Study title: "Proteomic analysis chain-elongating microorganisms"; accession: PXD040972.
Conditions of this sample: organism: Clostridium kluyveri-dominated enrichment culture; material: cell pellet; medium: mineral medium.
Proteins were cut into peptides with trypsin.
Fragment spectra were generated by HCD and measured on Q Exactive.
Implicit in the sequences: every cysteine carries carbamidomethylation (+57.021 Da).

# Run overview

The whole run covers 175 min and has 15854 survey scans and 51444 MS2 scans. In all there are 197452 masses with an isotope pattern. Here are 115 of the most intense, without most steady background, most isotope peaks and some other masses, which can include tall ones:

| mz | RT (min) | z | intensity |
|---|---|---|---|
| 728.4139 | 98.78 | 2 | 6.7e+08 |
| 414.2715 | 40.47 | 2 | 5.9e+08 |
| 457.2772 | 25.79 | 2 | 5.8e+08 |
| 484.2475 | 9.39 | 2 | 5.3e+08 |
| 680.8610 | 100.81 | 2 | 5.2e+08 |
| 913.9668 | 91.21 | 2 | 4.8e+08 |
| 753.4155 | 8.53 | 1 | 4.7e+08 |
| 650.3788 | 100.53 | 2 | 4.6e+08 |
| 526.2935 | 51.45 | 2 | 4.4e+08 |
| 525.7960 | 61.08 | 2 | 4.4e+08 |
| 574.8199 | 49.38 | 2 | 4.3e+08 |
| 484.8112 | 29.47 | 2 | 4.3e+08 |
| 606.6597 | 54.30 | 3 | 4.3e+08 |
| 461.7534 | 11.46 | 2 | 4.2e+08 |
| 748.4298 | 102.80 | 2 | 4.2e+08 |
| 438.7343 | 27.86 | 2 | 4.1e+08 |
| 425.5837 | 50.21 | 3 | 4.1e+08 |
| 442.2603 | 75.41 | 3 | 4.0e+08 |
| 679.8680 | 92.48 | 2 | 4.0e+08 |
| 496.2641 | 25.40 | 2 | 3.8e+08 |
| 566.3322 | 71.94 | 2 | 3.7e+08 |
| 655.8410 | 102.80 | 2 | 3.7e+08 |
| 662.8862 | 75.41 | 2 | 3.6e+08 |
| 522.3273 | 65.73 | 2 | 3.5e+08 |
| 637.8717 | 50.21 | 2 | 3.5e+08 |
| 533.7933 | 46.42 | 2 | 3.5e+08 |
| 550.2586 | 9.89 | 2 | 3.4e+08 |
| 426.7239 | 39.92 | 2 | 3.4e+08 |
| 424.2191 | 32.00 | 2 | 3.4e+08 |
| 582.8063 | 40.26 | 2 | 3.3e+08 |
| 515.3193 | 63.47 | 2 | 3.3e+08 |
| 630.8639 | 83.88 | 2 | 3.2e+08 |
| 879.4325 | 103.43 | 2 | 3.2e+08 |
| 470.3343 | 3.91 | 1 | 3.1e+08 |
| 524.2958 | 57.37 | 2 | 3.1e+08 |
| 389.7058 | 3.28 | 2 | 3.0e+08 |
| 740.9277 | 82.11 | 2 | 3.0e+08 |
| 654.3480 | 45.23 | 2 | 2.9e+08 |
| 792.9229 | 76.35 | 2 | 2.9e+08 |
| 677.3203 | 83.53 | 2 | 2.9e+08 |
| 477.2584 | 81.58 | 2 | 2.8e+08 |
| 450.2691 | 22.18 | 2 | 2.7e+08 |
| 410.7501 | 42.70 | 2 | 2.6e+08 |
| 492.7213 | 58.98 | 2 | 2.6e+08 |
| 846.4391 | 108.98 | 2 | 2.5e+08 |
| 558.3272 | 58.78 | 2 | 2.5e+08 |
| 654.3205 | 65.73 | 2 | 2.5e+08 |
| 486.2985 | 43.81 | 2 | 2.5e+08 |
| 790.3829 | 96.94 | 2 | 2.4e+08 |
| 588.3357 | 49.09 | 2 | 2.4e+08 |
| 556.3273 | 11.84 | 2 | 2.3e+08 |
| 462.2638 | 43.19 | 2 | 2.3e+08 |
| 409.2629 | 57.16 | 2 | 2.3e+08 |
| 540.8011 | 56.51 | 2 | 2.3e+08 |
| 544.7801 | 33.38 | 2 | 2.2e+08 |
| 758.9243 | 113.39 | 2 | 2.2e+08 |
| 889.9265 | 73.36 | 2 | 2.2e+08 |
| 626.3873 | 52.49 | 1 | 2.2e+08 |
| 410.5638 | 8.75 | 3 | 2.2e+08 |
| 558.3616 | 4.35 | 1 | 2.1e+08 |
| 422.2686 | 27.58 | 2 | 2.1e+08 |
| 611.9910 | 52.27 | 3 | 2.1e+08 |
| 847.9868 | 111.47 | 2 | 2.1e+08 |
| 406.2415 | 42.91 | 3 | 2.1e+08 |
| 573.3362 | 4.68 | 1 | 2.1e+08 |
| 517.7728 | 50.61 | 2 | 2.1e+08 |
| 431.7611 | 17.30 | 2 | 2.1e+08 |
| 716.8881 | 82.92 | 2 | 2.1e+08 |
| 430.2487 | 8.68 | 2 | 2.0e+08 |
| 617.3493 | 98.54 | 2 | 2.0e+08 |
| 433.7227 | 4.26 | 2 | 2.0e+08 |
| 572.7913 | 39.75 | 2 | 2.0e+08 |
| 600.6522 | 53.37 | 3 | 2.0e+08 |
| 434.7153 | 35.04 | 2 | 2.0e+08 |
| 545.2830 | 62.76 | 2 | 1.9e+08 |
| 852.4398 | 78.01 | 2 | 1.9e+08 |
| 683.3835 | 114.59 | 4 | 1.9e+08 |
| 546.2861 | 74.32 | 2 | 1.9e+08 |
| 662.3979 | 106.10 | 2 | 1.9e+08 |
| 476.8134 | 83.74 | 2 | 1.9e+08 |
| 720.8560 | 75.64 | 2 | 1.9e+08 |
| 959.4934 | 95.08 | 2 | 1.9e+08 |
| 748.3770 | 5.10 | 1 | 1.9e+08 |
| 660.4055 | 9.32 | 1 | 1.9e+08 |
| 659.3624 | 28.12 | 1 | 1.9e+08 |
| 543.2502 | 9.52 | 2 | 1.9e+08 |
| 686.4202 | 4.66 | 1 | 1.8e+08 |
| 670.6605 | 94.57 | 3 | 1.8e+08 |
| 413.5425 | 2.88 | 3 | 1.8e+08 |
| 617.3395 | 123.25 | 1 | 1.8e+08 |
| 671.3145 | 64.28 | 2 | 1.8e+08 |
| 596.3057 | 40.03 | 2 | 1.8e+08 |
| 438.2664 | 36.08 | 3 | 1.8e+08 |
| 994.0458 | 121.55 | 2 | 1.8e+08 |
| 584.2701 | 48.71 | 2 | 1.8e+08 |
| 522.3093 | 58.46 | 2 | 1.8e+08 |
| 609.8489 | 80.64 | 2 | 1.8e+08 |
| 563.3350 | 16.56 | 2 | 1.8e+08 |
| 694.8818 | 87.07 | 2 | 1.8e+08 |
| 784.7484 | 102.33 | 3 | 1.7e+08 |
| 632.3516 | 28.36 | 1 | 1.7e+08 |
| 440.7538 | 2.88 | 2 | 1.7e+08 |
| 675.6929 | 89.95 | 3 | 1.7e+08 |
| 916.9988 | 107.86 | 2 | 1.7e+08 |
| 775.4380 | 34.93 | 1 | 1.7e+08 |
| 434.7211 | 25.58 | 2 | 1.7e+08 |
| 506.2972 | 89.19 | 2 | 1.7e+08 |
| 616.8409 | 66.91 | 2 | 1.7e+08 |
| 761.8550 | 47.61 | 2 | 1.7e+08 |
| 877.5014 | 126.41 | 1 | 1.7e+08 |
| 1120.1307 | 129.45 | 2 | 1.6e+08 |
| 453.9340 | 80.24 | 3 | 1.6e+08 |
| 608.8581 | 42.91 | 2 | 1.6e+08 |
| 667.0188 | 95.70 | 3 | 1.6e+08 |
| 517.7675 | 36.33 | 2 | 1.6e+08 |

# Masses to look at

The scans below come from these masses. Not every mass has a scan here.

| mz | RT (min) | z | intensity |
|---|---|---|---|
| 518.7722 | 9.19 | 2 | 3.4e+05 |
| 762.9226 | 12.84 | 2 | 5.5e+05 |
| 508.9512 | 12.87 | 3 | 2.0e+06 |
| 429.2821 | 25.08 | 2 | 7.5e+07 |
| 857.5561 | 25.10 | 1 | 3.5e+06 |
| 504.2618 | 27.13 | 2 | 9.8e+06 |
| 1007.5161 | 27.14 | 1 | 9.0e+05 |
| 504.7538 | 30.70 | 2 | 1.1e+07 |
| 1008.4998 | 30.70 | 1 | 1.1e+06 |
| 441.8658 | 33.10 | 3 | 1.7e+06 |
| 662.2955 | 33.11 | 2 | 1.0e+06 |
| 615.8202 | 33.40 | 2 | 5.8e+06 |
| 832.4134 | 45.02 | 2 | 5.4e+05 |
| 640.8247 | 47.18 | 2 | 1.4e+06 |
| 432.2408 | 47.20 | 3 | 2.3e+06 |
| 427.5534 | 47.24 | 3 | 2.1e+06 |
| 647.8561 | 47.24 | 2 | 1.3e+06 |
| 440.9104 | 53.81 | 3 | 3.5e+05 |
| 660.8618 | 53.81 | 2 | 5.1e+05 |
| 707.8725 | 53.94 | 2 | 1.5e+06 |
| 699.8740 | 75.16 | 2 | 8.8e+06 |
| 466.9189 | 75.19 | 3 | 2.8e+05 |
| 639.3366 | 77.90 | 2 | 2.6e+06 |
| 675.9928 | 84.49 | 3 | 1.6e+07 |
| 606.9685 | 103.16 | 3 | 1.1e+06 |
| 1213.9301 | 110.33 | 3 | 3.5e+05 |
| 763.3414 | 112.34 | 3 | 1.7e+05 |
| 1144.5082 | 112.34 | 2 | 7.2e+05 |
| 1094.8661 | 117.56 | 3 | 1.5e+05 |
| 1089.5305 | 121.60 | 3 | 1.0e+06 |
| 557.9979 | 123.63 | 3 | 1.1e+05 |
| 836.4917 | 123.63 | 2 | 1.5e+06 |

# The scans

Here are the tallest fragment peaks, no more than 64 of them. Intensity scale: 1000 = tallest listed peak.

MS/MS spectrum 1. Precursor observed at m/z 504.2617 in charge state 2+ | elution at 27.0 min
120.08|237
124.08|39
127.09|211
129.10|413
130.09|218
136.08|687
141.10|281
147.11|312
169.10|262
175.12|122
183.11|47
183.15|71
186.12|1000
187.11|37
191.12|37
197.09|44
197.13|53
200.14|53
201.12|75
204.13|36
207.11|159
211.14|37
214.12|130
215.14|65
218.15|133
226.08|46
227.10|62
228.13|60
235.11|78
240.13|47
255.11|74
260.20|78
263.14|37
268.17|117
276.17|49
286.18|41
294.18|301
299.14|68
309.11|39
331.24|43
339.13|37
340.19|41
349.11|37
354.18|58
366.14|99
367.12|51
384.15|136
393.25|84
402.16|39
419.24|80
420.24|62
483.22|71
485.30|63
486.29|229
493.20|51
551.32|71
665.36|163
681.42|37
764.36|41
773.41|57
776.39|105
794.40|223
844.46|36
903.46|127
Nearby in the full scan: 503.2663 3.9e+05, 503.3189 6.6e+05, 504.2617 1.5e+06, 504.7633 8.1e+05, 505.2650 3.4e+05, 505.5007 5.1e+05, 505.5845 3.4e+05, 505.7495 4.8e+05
Ranking:
1. NVENGTVFK [0.99]
Marked peaks: 186.12: a(2), 129.10: y(1)-18, 147.11: y(1), 294.18: y(2), 120.08: immonium F, 794.40: y(7), 130.09: y(1)-17, 665.36: y(6), 214.12: b(2), 776.39: y(7)-18, 393.25: y(3), 551.32: y(5), 276.17: y(2)-18, 197.09: b(2)-17, 402.16: int. ENGT

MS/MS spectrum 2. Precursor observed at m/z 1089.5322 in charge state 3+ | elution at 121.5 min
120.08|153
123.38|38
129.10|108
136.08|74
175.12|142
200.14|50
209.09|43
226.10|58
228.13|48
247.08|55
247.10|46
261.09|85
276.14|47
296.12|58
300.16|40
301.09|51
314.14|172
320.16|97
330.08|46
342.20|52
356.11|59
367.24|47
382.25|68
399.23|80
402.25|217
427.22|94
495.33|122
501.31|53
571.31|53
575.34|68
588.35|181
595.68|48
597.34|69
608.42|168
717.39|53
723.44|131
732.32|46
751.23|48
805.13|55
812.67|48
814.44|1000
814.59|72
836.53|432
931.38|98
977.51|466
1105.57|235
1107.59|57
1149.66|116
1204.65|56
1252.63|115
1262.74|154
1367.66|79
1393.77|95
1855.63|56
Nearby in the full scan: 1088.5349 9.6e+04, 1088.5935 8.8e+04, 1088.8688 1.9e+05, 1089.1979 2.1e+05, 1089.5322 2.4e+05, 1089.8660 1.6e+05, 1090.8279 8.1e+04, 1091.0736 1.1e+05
Ranking:
1. KGPVLIDIPTDIMEEDMDFQYPESVNIR selected as M+2 [0.99]
Marked peaks: 814.44: y(7), 977.51: y(8), 836.53: b(8), 1105.57: y(9), 402.25: y(3), 588.35: y(5), 314.14: int. PTD, 608.42: b(6), 1262.74: b(12), 120.08: immonium F, 175.12: y(1), 723.44: b(7), 495.33: b(5), 1149.66: b(11), 1252.63: y(10), 1393.77: b(13), 427.22: int. DIPT, 261.09: int. ME, 1367.66: y(11), 136.08: immonium Y, 382.25: b(4), 575.34: b(11)^2, 296.12: int. PTD-18, 501.31: y(4), 717.39: y(6), 342.20: int. LID, 200.14: int. NI-28, 228.13: int. NI, 367.24: int. GPVL, 276.14: int. FQ

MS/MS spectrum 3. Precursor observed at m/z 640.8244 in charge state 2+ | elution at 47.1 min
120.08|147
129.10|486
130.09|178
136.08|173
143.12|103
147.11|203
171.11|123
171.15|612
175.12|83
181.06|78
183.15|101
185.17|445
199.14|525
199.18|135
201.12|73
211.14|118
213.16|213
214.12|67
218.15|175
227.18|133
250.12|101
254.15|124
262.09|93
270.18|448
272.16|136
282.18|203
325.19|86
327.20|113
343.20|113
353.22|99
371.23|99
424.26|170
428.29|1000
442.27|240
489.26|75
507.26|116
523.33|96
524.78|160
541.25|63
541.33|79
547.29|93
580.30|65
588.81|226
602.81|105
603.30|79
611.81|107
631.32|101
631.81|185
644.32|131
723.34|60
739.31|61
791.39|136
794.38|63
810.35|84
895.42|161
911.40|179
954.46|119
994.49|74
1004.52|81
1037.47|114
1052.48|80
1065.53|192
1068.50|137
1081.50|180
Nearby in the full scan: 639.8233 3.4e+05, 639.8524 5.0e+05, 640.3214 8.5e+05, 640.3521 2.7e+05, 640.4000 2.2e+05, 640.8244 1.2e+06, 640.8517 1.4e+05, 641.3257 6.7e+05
Ranking:
1. LVNYFHSAAMK [0.95]
Marked peaks: 129.10: y(1)-18, 185.17: a(2), 213.16: b(2), 147.11: y(1), 130.09: y(1)-17, 136.08: immonium Y, 120.08: immonium F, 1068.50: y(9), 791.39: y(7), 644.32: y(6), 954.46: y(8), 507.26: y(5), 327.20: b(3), 489.26: y(5)-18

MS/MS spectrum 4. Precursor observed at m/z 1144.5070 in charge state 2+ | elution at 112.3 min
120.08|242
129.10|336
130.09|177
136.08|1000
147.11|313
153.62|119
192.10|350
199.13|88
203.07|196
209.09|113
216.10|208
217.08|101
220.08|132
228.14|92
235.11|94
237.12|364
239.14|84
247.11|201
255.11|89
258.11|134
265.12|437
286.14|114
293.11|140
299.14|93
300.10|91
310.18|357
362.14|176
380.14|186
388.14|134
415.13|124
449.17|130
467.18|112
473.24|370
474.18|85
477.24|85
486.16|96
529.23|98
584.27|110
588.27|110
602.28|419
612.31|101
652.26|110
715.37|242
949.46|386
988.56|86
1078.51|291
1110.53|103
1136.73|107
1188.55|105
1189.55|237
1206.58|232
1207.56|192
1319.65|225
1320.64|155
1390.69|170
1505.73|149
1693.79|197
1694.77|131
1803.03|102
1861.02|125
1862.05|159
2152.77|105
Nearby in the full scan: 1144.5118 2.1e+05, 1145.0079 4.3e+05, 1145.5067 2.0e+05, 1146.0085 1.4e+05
Ranking:
1. YTDSQGMDALQESFIEYYK [0.99]
Marked peaks: 136.08: immonium Y, 265.12: b(2), 602.28: y(4), 949.46: y(7), 473.24: y(3), 237.12: a(2), 310.18: y(2), 129.10: y(1)-18, 147.11: y(1), 1078.51: y(8), 715.37: y(5), 120.08: immonium F, 1189.55: y(9)-17, 1206.58: y(9), 1319.65: y(10), 216.10: int. SQ, 247.11: b(2)-18, 1693.79: y(14), 203.07: int. DS, 380.14: b(3), 130.09: y(1)-17, 362.14: b(3)-18, 1390.69: y(11), 1505.73: y(12), 293.11: int. EY, 258.11: int. QE, 449.17: b(4)-18, 467.18: b(4), 584.27: y(4)-18, 652.26: b(6), 1188.55: y(9)-18, 217.08: int. TD, 235.11: int. SF

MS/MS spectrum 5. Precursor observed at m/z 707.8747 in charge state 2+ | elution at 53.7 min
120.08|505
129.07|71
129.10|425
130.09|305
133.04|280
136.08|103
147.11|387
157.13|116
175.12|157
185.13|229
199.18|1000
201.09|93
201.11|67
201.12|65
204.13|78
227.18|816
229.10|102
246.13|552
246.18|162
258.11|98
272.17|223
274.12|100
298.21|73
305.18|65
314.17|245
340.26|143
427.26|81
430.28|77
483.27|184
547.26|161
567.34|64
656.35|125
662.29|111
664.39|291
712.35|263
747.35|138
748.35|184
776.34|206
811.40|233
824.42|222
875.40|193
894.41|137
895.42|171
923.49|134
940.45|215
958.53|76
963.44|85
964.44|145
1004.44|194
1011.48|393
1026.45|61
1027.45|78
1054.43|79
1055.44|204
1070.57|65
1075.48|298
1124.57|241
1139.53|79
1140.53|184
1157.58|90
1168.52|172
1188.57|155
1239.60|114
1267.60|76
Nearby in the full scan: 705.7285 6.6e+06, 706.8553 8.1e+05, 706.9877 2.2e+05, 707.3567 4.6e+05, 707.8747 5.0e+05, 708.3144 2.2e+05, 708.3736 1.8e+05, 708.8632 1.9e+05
Ranking:
1. LIIAEVNDQM(+15.99)PR [0.99]
Marked peaks: 199.18: a(2), 227.18: b(2), 1011.48: y(9)-64, 1075.48: y(9), 314.17: int. IAE, 1124.57: y(10)-64, 811.40: y(7)-64, 272.17: y(2), 940.45: y(8)-64, 776.34: y(6), 1004.44: y(8), 875.40: y(7), 483.27: y(4)-64, 547.26: y(4), 175.12: y(1), 1188.57: y(10), 340.26: b(3), 662.29: y(5), 427.26: int. IIAE, 298.21: int. IIA

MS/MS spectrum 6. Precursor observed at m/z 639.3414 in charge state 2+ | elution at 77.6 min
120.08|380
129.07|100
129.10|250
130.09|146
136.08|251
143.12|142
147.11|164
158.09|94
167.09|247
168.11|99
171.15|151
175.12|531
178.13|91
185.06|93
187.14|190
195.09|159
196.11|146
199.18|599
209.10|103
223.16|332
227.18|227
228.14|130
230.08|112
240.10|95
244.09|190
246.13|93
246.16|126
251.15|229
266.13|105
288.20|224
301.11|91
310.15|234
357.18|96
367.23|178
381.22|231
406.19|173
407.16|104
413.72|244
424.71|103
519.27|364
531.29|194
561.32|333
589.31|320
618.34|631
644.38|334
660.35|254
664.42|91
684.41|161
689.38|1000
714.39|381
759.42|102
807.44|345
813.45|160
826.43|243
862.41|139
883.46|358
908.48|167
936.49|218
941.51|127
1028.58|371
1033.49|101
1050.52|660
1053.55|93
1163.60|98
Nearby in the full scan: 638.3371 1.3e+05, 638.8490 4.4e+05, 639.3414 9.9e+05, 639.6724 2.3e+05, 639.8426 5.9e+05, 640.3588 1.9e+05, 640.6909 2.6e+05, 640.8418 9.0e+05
Ranking:
1. (-17.03)-QLGLGHAVLCAR [0.99]
Marked peaks: 689.38: y(6), 618.34: y(5), 175.12: y(1), 519.27: y(4), 883.46: y(8), 561.32: a(6), 589.31: b(6), 660.35: b(7), 413.72: y(7)^2, 826.43: y(7), 406.19: y(3), 228.14: int. GLG, 246.16: y(2), 266.13: int. GHA, 759.42: b(8), 158.09: y(1)-17

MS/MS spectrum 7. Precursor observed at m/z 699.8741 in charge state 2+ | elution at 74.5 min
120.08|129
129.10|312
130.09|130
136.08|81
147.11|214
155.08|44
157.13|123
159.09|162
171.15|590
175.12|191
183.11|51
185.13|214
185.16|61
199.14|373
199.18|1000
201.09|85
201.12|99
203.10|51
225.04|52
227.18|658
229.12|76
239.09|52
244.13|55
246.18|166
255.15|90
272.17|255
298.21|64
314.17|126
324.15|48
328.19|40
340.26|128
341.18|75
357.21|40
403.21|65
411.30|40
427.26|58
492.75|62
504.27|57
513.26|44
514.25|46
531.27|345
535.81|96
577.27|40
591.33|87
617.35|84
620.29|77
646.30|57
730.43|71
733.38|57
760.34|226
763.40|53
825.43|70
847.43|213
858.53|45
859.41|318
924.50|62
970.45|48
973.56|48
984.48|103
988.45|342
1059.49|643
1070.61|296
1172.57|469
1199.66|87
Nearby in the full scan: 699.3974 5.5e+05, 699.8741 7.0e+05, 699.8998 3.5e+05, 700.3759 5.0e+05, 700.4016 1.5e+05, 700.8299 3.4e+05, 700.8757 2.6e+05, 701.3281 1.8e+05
Compared with scan 5, the neutral mass is about 16.00 Da lighter. Shared peaks include that scan's b(2), b(3), y(1) and y(2). Shifted by that mass: scan 5's y(4) to 531.27, y(5) to 646.30, y(6) to 760.34, y(7) to 859.41, y(8) to 988.45.
Ranking:
1. LIIAEVNDQMPR [0.99]
Marked peaks: 199.18: a(2), 227.18: b(2), 1059.49: y(9), 1172.57: y(10), 531.27: y(4), 988.45: y(8), 859.41: y(7), 272.17: y(2), 760.34: y(6), 185.13: int. IA, 175.12: y(1), 340.26: b(3), 314.17: int. IAE, 157.13: int. IA-28, 201.12: int. EV-28, 255.15: y(2)-17, 201.09: int. AE, 229.12: int. EV, 403.21: y(3), 298.21: int. IIA, 427.26: int. IIAE, 646.30: y(5), 970.45: y(8)-18, 514.25: y(4)-17, 513.26: y(4)-18, 411.30: b(4)

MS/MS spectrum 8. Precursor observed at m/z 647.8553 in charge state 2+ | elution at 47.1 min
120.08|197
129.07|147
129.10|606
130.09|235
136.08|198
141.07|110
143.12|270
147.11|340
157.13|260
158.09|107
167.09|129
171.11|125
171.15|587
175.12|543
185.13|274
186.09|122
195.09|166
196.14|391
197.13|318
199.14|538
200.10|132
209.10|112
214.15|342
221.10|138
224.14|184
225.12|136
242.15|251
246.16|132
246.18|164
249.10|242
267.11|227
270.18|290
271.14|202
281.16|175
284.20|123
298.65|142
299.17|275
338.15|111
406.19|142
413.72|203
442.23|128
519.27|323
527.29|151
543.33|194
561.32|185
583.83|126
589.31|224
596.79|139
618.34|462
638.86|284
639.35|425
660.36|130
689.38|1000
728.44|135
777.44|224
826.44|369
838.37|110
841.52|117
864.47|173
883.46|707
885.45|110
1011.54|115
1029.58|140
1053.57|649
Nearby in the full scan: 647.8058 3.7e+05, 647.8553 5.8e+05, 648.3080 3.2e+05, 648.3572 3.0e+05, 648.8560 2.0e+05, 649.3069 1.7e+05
Relative to scan 6, the neutral mass is about 17.03 Da heavier. The peaks in common include scan 6's y(2), y(3), y(4), y(5), y(6), y(7), y(7)^2 and y(8).
Ranking:
1. QLGLGHAVLCAR [0.99]
Marked peaks: 689.38: y(6), 883.46: y(8), 1053.57: y(10), 175.12: y(1), 618.34: y(5), 639.35: precursor-17^2, 826.44: y(7), 214.15: a(2), 519.27: y(4), 638.86: precursor-18^2, 299.17: b(3), 143.12: int. LG-28, 242.15: b(2), 589.31: b(6)-17, 413.72: y(7)^2, 224.14: b(2)-18, 281.16: b(3)-18, 195.09: int. GH, 527.29: y(10)^2, 406.19: y(3), 225.12: b(2)-17, 246.16: y(2), 167.09: int. GH-28, 442.23: y(8)^2, 583.83: y(11)^2, 171.11: int. LG, 284.20: int. LGL, 209.10: int. HA, 158.09: y(1)-17

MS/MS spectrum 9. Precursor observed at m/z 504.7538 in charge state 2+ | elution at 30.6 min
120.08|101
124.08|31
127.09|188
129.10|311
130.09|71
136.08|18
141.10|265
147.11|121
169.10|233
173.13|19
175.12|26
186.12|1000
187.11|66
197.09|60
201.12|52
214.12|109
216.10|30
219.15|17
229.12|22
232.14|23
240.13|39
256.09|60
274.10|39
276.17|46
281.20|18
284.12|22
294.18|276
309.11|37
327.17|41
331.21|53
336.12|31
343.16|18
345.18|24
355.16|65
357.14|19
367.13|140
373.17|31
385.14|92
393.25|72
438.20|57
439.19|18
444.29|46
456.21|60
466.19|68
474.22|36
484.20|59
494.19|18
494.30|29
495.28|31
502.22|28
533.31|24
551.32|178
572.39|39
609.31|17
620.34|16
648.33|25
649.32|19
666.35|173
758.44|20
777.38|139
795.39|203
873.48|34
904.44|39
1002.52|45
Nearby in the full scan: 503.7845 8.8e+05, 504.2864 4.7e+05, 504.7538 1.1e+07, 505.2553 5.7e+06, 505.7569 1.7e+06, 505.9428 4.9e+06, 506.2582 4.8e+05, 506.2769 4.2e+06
Relative to scan 1, the neutral mass is about 0.98 Da heavier. Shared peaks include that scan's b(2), y(1), y(2), y(3) and y(5). Moved by the same mass: that scan's y(6) to 666.35, y(7) to 795.39.
Ranking:
1. NVEN(+0.98)GTVFK [0.99]
Marked peaks: 186.12: a(2), 129.10: y(1)-18, 294.18: y(2), 795.39: y(7), 551.32: y(5), 666.35: y(6), 777.38: y(7)-18, 147.11: y(1), 214.12: b(2), 120.08: immonium F, 393.25: y(3), 130.09: y(1)-17, 256.09: int. N(+0.98)GT-18, 197.09: b(2)-17, 201.12: int. TV, 276.17: y(2)-18, 274.10: int. N(+0.98)GT, 373.17: int. N(+0.98)GTV, 494.30: y(4), 648.33: y(6)-18, 533.31: y(5)-18, 229.12: int. VE, 649.32: y(6)-17, 173.13: int. TV-28, 343.16: b(3)

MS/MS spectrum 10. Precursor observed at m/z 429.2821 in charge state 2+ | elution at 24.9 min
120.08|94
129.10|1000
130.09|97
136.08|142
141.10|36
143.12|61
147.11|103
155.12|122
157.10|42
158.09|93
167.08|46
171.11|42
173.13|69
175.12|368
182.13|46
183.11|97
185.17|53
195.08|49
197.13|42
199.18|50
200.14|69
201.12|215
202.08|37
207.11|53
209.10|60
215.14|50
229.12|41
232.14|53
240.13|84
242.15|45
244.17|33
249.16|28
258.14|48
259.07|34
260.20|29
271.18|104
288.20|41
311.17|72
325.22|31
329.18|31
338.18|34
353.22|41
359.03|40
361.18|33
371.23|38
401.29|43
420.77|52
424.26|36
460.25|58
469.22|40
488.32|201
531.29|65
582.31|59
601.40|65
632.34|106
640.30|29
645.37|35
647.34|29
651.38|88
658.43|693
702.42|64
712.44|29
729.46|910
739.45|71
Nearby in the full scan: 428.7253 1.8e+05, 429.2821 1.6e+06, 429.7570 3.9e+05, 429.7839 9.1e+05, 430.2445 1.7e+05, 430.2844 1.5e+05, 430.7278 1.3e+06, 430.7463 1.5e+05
Ranking:
1. KAGLSILR [0.99]
Marked peaks: 729.46: y(7), 658.43: y(6), 175.12: y(1), 201.12: int. LS, 488.32: y(4), 271.18: y(2)-17, 183.11: b(2)-17, 158.09: y(1)-17, 240.13: b(3)-17, 200.14: b(2), 173.13: int. LS-28, 601.40: y(5), 143.12: int. GL-28, 420.77: precursor-17^2, 258.14: int. GLS, 182.13: b(2)-18, 242.15: int. AGL, 401.29: y(3), 171.11: int. GL, 288.20: y(2), 353.22: b(4)-17, 371.23: int. GLSI, 329.18: int. AGLS, 712.44: y(7)-17

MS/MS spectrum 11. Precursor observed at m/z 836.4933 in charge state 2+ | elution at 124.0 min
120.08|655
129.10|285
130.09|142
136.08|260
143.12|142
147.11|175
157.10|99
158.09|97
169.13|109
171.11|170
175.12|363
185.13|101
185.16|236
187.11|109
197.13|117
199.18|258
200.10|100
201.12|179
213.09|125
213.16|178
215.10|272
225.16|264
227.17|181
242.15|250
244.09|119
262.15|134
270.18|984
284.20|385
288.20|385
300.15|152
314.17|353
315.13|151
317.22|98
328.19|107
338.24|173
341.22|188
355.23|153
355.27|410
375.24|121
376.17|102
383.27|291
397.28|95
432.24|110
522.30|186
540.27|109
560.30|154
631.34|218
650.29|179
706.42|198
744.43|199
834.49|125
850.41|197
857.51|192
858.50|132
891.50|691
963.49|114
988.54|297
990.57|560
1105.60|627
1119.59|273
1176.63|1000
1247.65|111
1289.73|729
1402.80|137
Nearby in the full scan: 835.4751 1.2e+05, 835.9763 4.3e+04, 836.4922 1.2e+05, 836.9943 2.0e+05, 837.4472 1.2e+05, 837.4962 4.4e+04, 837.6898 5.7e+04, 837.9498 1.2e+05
Ranking:
1. VGLILADVGQALFLSR [0.99]
Marked peaks: 1176.63: y(11), 270.18: b(3), 1289.73: y(12), 891.50: y(8), 120.08: immonium F, 1105.60: y(10), 990.57: y(9), 355.27: a(4), 284.20: int. GLI, 175.12: y(1), 383.27: b(4), 129.10: a(2), 215.10: int. DV, 199.18: int. LI-28, 706.42: y(6), 522.30: y(4), 227.17: int. LI, 201.12: int. LS, 171.11: int. GL, 300.15: int. LAD, 143.12: int. GL-28, 1402.80: y(13), 262.15: y(2), 834.49: y(7), 375.24: y(3), 187.11: int. DV-28, 185.13: int. LA, 200.10: int. QA, 157.10: b(2), 158.09: y(1)-17, 397.28: int. GLIL

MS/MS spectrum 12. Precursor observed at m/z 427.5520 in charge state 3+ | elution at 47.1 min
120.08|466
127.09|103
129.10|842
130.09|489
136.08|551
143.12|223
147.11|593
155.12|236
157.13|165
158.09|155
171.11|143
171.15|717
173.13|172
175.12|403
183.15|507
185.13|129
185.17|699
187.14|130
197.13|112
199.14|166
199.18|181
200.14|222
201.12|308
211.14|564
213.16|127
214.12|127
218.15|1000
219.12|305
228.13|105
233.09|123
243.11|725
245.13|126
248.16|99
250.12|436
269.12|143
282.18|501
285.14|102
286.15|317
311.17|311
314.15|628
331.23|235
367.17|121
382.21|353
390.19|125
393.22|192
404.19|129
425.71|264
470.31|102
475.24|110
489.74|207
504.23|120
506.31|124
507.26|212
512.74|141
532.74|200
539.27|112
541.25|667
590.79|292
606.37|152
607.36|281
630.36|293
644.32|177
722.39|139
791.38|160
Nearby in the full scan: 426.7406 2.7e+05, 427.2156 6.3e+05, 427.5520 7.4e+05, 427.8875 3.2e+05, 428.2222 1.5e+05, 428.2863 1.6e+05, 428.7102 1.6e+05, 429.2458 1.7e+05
Same neutral mass as scan 3, at another charge and at about the same time. Shared peaks include that scan's b(2), y(1), y(5), y(6) and y(7).
Ranking:
1. LVNYFHSAAMK [0.90]
2. LVNYFHSAMAK [0.05]
Marked peaks for the first candidate: 129.10: y(1)-18, 185.17: a(2), 314.15: y(6)-17^2, 147.11: y(1), 136.08: immonium Y, 130.09: y(1)-17, 120.08: immonium F, 507.26: y(5), 644.32: y(6), 791.38: y(7), 213.16: b(2), 245.13: y(5)-18^2, 367.17: int. HSAA

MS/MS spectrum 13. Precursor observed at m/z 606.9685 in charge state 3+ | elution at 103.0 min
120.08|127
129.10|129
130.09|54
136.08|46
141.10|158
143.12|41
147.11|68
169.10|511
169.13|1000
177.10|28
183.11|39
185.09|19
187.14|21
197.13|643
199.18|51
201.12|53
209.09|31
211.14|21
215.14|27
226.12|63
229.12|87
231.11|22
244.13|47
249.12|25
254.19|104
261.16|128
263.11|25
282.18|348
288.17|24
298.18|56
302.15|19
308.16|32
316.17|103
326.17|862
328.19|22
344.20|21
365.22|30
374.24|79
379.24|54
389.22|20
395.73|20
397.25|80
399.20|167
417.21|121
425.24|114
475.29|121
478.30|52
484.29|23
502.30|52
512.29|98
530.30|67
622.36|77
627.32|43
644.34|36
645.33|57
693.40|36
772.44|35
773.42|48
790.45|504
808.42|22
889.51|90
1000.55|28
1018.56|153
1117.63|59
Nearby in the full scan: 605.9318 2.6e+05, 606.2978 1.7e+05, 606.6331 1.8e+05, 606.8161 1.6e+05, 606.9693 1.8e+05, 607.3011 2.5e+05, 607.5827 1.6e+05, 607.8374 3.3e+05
Ranking: unknown

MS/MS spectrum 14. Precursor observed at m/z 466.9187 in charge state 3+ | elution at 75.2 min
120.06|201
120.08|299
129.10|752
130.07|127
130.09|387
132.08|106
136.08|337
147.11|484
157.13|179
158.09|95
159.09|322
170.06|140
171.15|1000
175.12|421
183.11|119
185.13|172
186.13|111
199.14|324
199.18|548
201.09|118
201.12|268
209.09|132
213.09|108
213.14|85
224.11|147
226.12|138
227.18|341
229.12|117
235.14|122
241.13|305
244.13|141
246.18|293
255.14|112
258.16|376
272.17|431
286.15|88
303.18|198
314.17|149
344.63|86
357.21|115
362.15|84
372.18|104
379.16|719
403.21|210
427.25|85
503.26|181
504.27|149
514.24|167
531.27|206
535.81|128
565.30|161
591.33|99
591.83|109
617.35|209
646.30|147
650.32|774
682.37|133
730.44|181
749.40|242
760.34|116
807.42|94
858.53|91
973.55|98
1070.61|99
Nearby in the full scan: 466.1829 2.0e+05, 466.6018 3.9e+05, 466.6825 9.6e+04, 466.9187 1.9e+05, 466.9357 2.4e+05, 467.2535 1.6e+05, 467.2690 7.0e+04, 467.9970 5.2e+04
Same neutral mass as scan 7, at another charge. Shared peaks include scan 7's b(2), y(1), y(2), y(3), y(4), y(5) and y(6).
Ranking:
1. LIIAEVNDQMPR [0.99]
Marked peaks: 199.18: a(2), 272.17: y(2), 175.12: y(1), 227.18: b(2), 403.21: y(3), 531.27: y(4), 514.24: y(4)-17, 646.30: y(5), 760.34: y(6), 255.14: y(2)-17, 158.09: y(1)-17

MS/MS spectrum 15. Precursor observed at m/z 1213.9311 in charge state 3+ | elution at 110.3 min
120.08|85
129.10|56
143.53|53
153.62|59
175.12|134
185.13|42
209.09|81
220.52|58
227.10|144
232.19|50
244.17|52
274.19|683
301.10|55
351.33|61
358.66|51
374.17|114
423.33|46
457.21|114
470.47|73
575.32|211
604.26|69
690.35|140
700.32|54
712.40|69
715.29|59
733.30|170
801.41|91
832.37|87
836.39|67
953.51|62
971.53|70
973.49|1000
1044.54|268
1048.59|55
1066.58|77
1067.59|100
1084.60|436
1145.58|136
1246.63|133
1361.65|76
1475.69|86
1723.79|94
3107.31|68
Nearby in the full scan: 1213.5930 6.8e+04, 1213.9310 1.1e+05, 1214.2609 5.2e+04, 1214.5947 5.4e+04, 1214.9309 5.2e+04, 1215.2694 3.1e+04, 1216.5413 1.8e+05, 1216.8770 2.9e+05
Ranking:
1. GILNADKASTIPEFTEEVTFNDTTAPSVDSVDVR selected as M+1 [0.90]
Marked peaks: 973.49: y(9), 274.19: y(2), 1084.60: b(11), 1044.54: y(10), 575.32: y(5), 733.30: int. PEFTEE, 227.10: int. PE, 690.35: y(6), 1145.58: y(11), 175.12: y(1), 1246.63: y(12), 374.17: int. PEF, 1067.59: b(11)-18 M+1, 1723.79: y(16), 1475.69: y(14), 120.08: immonium F, 1066.58: b(11)-18, 1361.65: y(13), 604.26: int. PEFTE, 712.40: b(7), 953.51: b(10)-18

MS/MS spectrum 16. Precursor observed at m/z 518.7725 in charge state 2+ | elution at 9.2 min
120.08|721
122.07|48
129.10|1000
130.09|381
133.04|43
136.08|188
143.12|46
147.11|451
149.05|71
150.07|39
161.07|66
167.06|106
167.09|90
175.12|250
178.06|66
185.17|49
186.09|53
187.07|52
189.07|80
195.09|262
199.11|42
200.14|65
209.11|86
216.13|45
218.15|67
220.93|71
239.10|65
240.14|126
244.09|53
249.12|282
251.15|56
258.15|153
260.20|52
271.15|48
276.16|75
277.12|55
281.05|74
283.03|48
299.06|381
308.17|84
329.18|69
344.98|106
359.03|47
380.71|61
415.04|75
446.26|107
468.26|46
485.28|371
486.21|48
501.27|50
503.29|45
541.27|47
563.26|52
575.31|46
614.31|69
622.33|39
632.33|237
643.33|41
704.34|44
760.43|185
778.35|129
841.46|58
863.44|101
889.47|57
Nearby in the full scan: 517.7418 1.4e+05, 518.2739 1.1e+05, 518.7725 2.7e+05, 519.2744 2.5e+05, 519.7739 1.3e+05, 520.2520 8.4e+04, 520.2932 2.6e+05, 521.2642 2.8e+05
Ranking:
1. FEKGEGIEK [0.90]
Marked peaks: 129.10: y(1)-18, 120.08: immonium F, 147.11: y(1), 130.09: y(1)-17, 249.12: a(2), 632.33: y(6), 760.43: y(7), 258.15: y(2)-18, 446.26: y(4), 276.16: y(2), 614.31: y(6)-18, 380.71: y(7)^2, 889.47: y(8), 277.12: b(2), 244.09: int. GEG, 575.31: y(5)

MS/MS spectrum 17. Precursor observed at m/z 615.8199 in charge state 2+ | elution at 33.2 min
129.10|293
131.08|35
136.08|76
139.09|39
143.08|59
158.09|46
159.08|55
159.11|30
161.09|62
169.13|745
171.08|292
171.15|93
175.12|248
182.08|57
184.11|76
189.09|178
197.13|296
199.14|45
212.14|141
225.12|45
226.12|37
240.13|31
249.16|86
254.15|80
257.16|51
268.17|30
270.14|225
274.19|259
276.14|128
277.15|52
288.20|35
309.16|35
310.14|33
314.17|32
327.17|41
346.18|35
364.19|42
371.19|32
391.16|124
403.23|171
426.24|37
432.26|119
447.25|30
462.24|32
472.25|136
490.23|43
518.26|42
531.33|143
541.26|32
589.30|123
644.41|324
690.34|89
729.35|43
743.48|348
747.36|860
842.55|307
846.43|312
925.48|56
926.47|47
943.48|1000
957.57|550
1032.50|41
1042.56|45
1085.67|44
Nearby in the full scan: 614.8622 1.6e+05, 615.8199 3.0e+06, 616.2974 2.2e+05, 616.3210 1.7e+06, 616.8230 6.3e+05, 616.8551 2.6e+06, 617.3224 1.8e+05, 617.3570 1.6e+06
Ranking:
1. STVPVGTADEVR [0.99]
Marked peaks: 943.48: y(9), 747.36: y(7), 169.13: int. VP-28, 846.43: y(8), 197.13: int. VP, 171.08: b(2)-18, 274.19: y(2), 175.12: y(1), 270.14: b(3)-18, 189.09: b(2), 403.23: y(3), 472.25: y(9)^2, 589.30: y(5), 690.34: y(6), 254.15: int. PVG, 161.09: a(2), 925.48: y(9)-18, 159.08: int. GT, 257.16: y(2)-17, 158.09: y(1)-17, 1042.56: y(10), 729.35: y(7)-18, 518.26: y(4), 426.24: int. PVGTA, 131.08: int. GT-28, 541.26: int. PVGTAD

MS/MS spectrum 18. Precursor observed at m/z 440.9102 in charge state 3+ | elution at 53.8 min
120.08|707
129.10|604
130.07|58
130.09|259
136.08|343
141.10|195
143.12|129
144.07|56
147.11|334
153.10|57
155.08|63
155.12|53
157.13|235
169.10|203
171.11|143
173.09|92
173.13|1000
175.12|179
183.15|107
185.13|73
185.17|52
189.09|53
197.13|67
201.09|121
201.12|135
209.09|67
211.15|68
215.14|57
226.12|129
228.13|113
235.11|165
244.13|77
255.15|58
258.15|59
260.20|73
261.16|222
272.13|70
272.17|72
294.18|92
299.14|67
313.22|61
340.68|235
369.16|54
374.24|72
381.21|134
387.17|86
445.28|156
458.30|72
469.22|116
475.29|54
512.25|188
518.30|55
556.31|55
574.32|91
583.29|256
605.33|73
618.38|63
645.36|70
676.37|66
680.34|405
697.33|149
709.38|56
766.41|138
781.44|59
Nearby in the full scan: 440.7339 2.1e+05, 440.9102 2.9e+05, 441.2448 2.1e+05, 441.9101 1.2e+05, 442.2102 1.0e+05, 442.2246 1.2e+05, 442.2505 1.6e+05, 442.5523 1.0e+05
Ranking:
1. KLEFSAAEALNK [0.99]
Marked peaks: 120.08: immonium F, 129.10: y(1)-18, 147.11: y(1), 130.09: y(1)-17, 261.16: y(2), 445.28: y(4), 574.32: y(5), 244.13: y(2)-17, 605.33: b(5), 374.24: y(3), 272.13: int. AAE, 645.36: y(6), 676.37: b(6), 556.31: y(5)-18, 518.30: b(4)

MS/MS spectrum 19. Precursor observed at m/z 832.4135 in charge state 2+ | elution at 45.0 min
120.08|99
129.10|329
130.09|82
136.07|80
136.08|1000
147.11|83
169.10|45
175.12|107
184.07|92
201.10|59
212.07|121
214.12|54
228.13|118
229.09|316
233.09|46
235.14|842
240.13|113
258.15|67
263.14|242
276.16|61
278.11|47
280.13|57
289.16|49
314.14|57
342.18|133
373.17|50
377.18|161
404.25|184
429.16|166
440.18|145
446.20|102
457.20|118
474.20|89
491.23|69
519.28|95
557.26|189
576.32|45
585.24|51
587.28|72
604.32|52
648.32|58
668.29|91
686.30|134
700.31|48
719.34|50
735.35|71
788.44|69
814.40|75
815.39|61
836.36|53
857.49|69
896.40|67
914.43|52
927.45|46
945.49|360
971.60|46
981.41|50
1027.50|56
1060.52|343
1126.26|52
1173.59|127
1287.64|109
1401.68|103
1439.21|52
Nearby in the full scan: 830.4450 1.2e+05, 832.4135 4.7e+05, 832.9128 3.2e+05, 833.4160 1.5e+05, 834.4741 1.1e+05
Ranking:
1. YVNNLDLPSEDKEK [0.99]
Marked peaks: 136.08: immonium Y, 235.14: a(2), 945.49: y(8), 1060.52: y(9), 129.10: y(1)-18, 229.09: int. NN, 263.14: b(2), 557.26: int. PSEDK, 404.25: y(3), 429.16: int. PSED, 377.18: b(3), 686.30: int. PSEDKE, 342.18: int. NNL, 1173.59: y(10), 457.20: int. NNLD, 228.13: int. NL, 1287.64: y(11), 1401.68: y(12), 519.28: y(4), 474.20: b(4)-17, 147.11: y(1), 130.09: y(1)-17, 814.40: b(7)-18, 587.28: b(5)-17, 735.35: y(6), 491.23: b(4), 258.15: y(2)-18, 815.39: b(7)-17, 276.16: y(2), 201.10: int. NN-28, 648.32: y(5), 314.14: int. PSE, 214.12: int. VN, 604.32: b(5), 373.17: int. EDK, 719.34: b(6), 576.32: a(5)

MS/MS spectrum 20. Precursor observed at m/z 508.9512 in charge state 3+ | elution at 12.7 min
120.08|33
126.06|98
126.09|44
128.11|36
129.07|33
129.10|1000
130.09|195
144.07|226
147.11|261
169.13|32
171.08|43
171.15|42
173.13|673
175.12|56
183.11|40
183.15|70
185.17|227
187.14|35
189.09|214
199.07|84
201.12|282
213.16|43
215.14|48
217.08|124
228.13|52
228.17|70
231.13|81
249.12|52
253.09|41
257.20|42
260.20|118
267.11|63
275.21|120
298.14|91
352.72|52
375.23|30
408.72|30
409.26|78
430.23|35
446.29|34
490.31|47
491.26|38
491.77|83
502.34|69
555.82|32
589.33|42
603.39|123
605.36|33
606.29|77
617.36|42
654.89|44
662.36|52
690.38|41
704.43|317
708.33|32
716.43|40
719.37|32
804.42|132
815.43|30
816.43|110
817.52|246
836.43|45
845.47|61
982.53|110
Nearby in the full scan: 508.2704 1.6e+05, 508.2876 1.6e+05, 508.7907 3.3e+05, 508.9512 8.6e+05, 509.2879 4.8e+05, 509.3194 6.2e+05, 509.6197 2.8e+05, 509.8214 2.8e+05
Ranking:
1. DTVVKHEVENVKK [0.99]
Marked peaks: 129.10: y(1)-18, 147.11: y(1), 189.09: a(2), 130.09: y(1)-17, 217.08: b(2), 275.21: y(2), 982.53: y(8), 298.14: b(3)-18, 199.07: b(2)-18, 491.77: y(8)^2, 845.47: y(7), 662.36: b(6)-18, 654.89: y(11)^2, 617.36: y(5), 257.20: y(2)-18, 716.43: y(6), 605.36: y(10)^2, 555.82: y(9)^2

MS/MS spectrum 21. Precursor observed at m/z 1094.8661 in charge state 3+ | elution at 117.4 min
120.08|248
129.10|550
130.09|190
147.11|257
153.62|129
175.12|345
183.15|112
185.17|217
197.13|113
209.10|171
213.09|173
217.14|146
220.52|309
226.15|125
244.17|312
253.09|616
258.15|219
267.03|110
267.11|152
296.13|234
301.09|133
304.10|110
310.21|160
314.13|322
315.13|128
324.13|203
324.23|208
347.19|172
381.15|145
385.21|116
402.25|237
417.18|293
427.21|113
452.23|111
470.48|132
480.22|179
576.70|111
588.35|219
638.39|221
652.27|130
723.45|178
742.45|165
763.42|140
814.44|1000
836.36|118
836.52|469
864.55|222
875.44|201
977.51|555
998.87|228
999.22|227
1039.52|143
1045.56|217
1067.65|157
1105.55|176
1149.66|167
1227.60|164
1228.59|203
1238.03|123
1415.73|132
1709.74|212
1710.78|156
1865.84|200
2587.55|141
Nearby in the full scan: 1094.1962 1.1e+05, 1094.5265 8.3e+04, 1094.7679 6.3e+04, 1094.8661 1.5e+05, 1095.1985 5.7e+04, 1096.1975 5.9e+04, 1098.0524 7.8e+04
Ranking:
1. KGPVLIDIPTDIMEEDM(+15.99)DFQYPESVNIR selected as M+2 [0.50]
2. KGPVLIDIPTDIM(+15.99)EEDMDFQYPESVNIR selected as M+2 [0.40]
Marked peaks for the first candidate: 814.44: y(7), 977.51: y(8), 836.52: b(8), 175.12: y(1), 314.13: int. PTD, 120.08: immonium F, 402.25: y(3), 296.13: int. PTD-18, 588.35: y(5), 875.44: b(16)-17^2, 723.45: b(7), 1149.66: b(11), 310.21: int. PVL

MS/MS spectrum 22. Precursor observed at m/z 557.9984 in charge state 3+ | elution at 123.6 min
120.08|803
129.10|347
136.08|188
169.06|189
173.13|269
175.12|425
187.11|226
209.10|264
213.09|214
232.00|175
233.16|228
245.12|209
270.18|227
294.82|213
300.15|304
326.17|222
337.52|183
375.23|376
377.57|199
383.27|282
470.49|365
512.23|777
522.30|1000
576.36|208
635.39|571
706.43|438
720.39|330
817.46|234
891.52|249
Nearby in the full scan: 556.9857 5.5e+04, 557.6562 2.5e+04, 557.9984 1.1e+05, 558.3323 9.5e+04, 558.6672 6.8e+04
The same neutral mass as scan 11, at another charge and at about the same time. Recurring here: that scan's b(3), b(4), y(1), y(3), y(4), y(6) and y(8).
Ranking:
1. VGLILADVGQALFLSR [0.99]
Marked peaks: 522.30: y(4), 120.08: immonium F, 635.39: y(5), 706.43: y(6), 175.12: y(1), 375.23: y(3), 129.10: a(2), 300.15: int. LAD, 383.27: b(4), 891.52: y(8), 817.46: y(7)-17, 270.18: b(3), 245.12: y(2)-17

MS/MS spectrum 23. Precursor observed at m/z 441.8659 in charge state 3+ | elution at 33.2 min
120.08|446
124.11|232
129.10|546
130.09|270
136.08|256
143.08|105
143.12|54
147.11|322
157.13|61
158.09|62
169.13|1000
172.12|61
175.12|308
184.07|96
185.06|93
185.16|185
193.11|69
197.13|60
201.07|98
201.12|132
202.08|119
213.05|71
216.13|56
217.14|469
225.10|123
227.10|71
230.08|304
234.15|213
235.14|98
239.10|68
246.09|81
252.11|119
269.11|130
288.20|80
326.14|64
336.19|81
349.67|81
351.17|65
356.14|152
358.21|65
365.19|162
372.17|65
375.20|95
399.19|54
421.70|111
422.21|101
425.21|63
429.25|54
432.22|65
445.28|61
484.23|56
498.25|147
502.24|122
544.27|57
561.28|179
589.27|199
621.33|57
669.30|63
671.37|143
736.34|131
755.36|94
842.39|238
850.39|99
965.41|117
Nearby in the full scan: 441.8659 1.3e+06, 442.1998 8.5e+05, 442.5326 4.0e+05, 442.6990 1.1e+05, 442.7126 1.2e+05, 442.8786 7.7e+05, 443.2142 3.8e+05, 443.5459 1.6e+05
Ranking:
1. IMNDNFSHMSK [0.99]
Marked peaks: 129.10: y(1)-18, 217.14: a(2), 120.08: immonium F, 147.11: y(1), 130.09: y(1)-17, 234.15: y(2), 589.27: y(5), 365.19: y(3), 356.14: int. SHM, 736.34: y(6), 502.24: y(4), 965.41: y(8), 850.39: y(7), 372.17: int. FSH, 216.13: y(2)-18, 484.23: y(4)-18

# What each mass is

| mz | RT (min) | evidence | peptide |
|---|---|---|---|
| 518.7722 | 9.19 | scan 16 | FEKGEGIEK |
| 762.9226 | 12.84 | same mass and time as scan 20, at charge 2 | DTVVKHEVENVKK |
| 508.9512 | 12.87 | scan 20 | DTVVKHEVENVKK |
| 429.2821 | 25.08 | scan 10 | KAGLSILR |
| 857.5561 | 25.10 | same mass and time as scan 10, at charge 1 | KAGLSILR |
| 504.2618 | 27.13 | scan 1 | NVENGTVFK |
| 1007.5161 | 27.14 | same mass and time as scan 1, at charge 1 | NVENGTVFK |
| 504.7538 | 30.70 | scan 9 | NVEN(+0.98)GTVFK |
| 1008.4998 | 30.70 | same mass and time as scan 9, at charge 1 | NVEN(+0.98)GTVFK |
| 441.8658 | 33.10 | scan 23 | IMNDNFSHMSK |
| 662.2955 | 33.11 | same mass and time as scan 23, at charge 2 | IMNDNFSHMSK |
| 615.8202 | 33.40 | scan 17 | STVPVGTADEVR |
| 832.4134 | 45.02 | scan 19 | YVNNLDLPSEDKEK |
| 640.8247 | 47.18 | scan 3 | LVNYFHSAAMK |
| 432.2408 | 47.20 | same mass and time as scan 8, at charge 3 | QLGLGHAVLCAR |
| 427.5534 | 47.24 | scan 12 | LVNYFHSAAMK |
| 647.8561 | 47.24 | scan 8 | QLGLGHAVLCAR |
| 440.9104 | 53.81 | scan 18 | KLEFSAAEALNK |
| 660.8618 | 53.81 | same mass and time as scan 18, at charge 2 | KLEFSAAEALNK |
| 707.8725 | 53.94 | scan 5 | LIIAEVNDQM(+15.99)PR |
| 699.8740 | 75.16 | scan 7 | LIIAEVNDQMPR |
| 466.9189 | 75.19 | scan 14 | LIIAEVNDQMPR |
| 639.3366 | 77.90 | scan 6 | (-17.03)-QLGLGHAVLCAR |
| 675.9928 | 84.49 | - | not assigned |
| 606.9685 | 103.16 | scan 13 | not assigned |
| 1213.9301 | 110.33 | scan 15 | GILNADKASTIPEFTEEVTFNDTTAPSVDSVDVR selected as M+1 |
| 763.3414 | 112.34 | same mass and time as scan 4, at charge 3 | YTDSQGMDALQESFIEYYK |
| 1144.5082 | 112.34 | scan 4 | YTDSQGMDALQESFIEYYK |
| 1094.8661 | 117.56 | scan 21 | KGPVLIDIPTDIMEEDM(+15.99)DFQYPESVNIR selected as M+2 (site uncertain) |
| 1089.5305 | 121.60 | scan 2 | KGPVLIDIPTDIMEEDMDFQYPESVNIR selected as M+2 |
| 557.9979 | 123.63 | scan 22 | VGLILADVGQALFLSR |
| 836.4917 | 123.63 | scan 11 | VGLILADVGQALFLSR |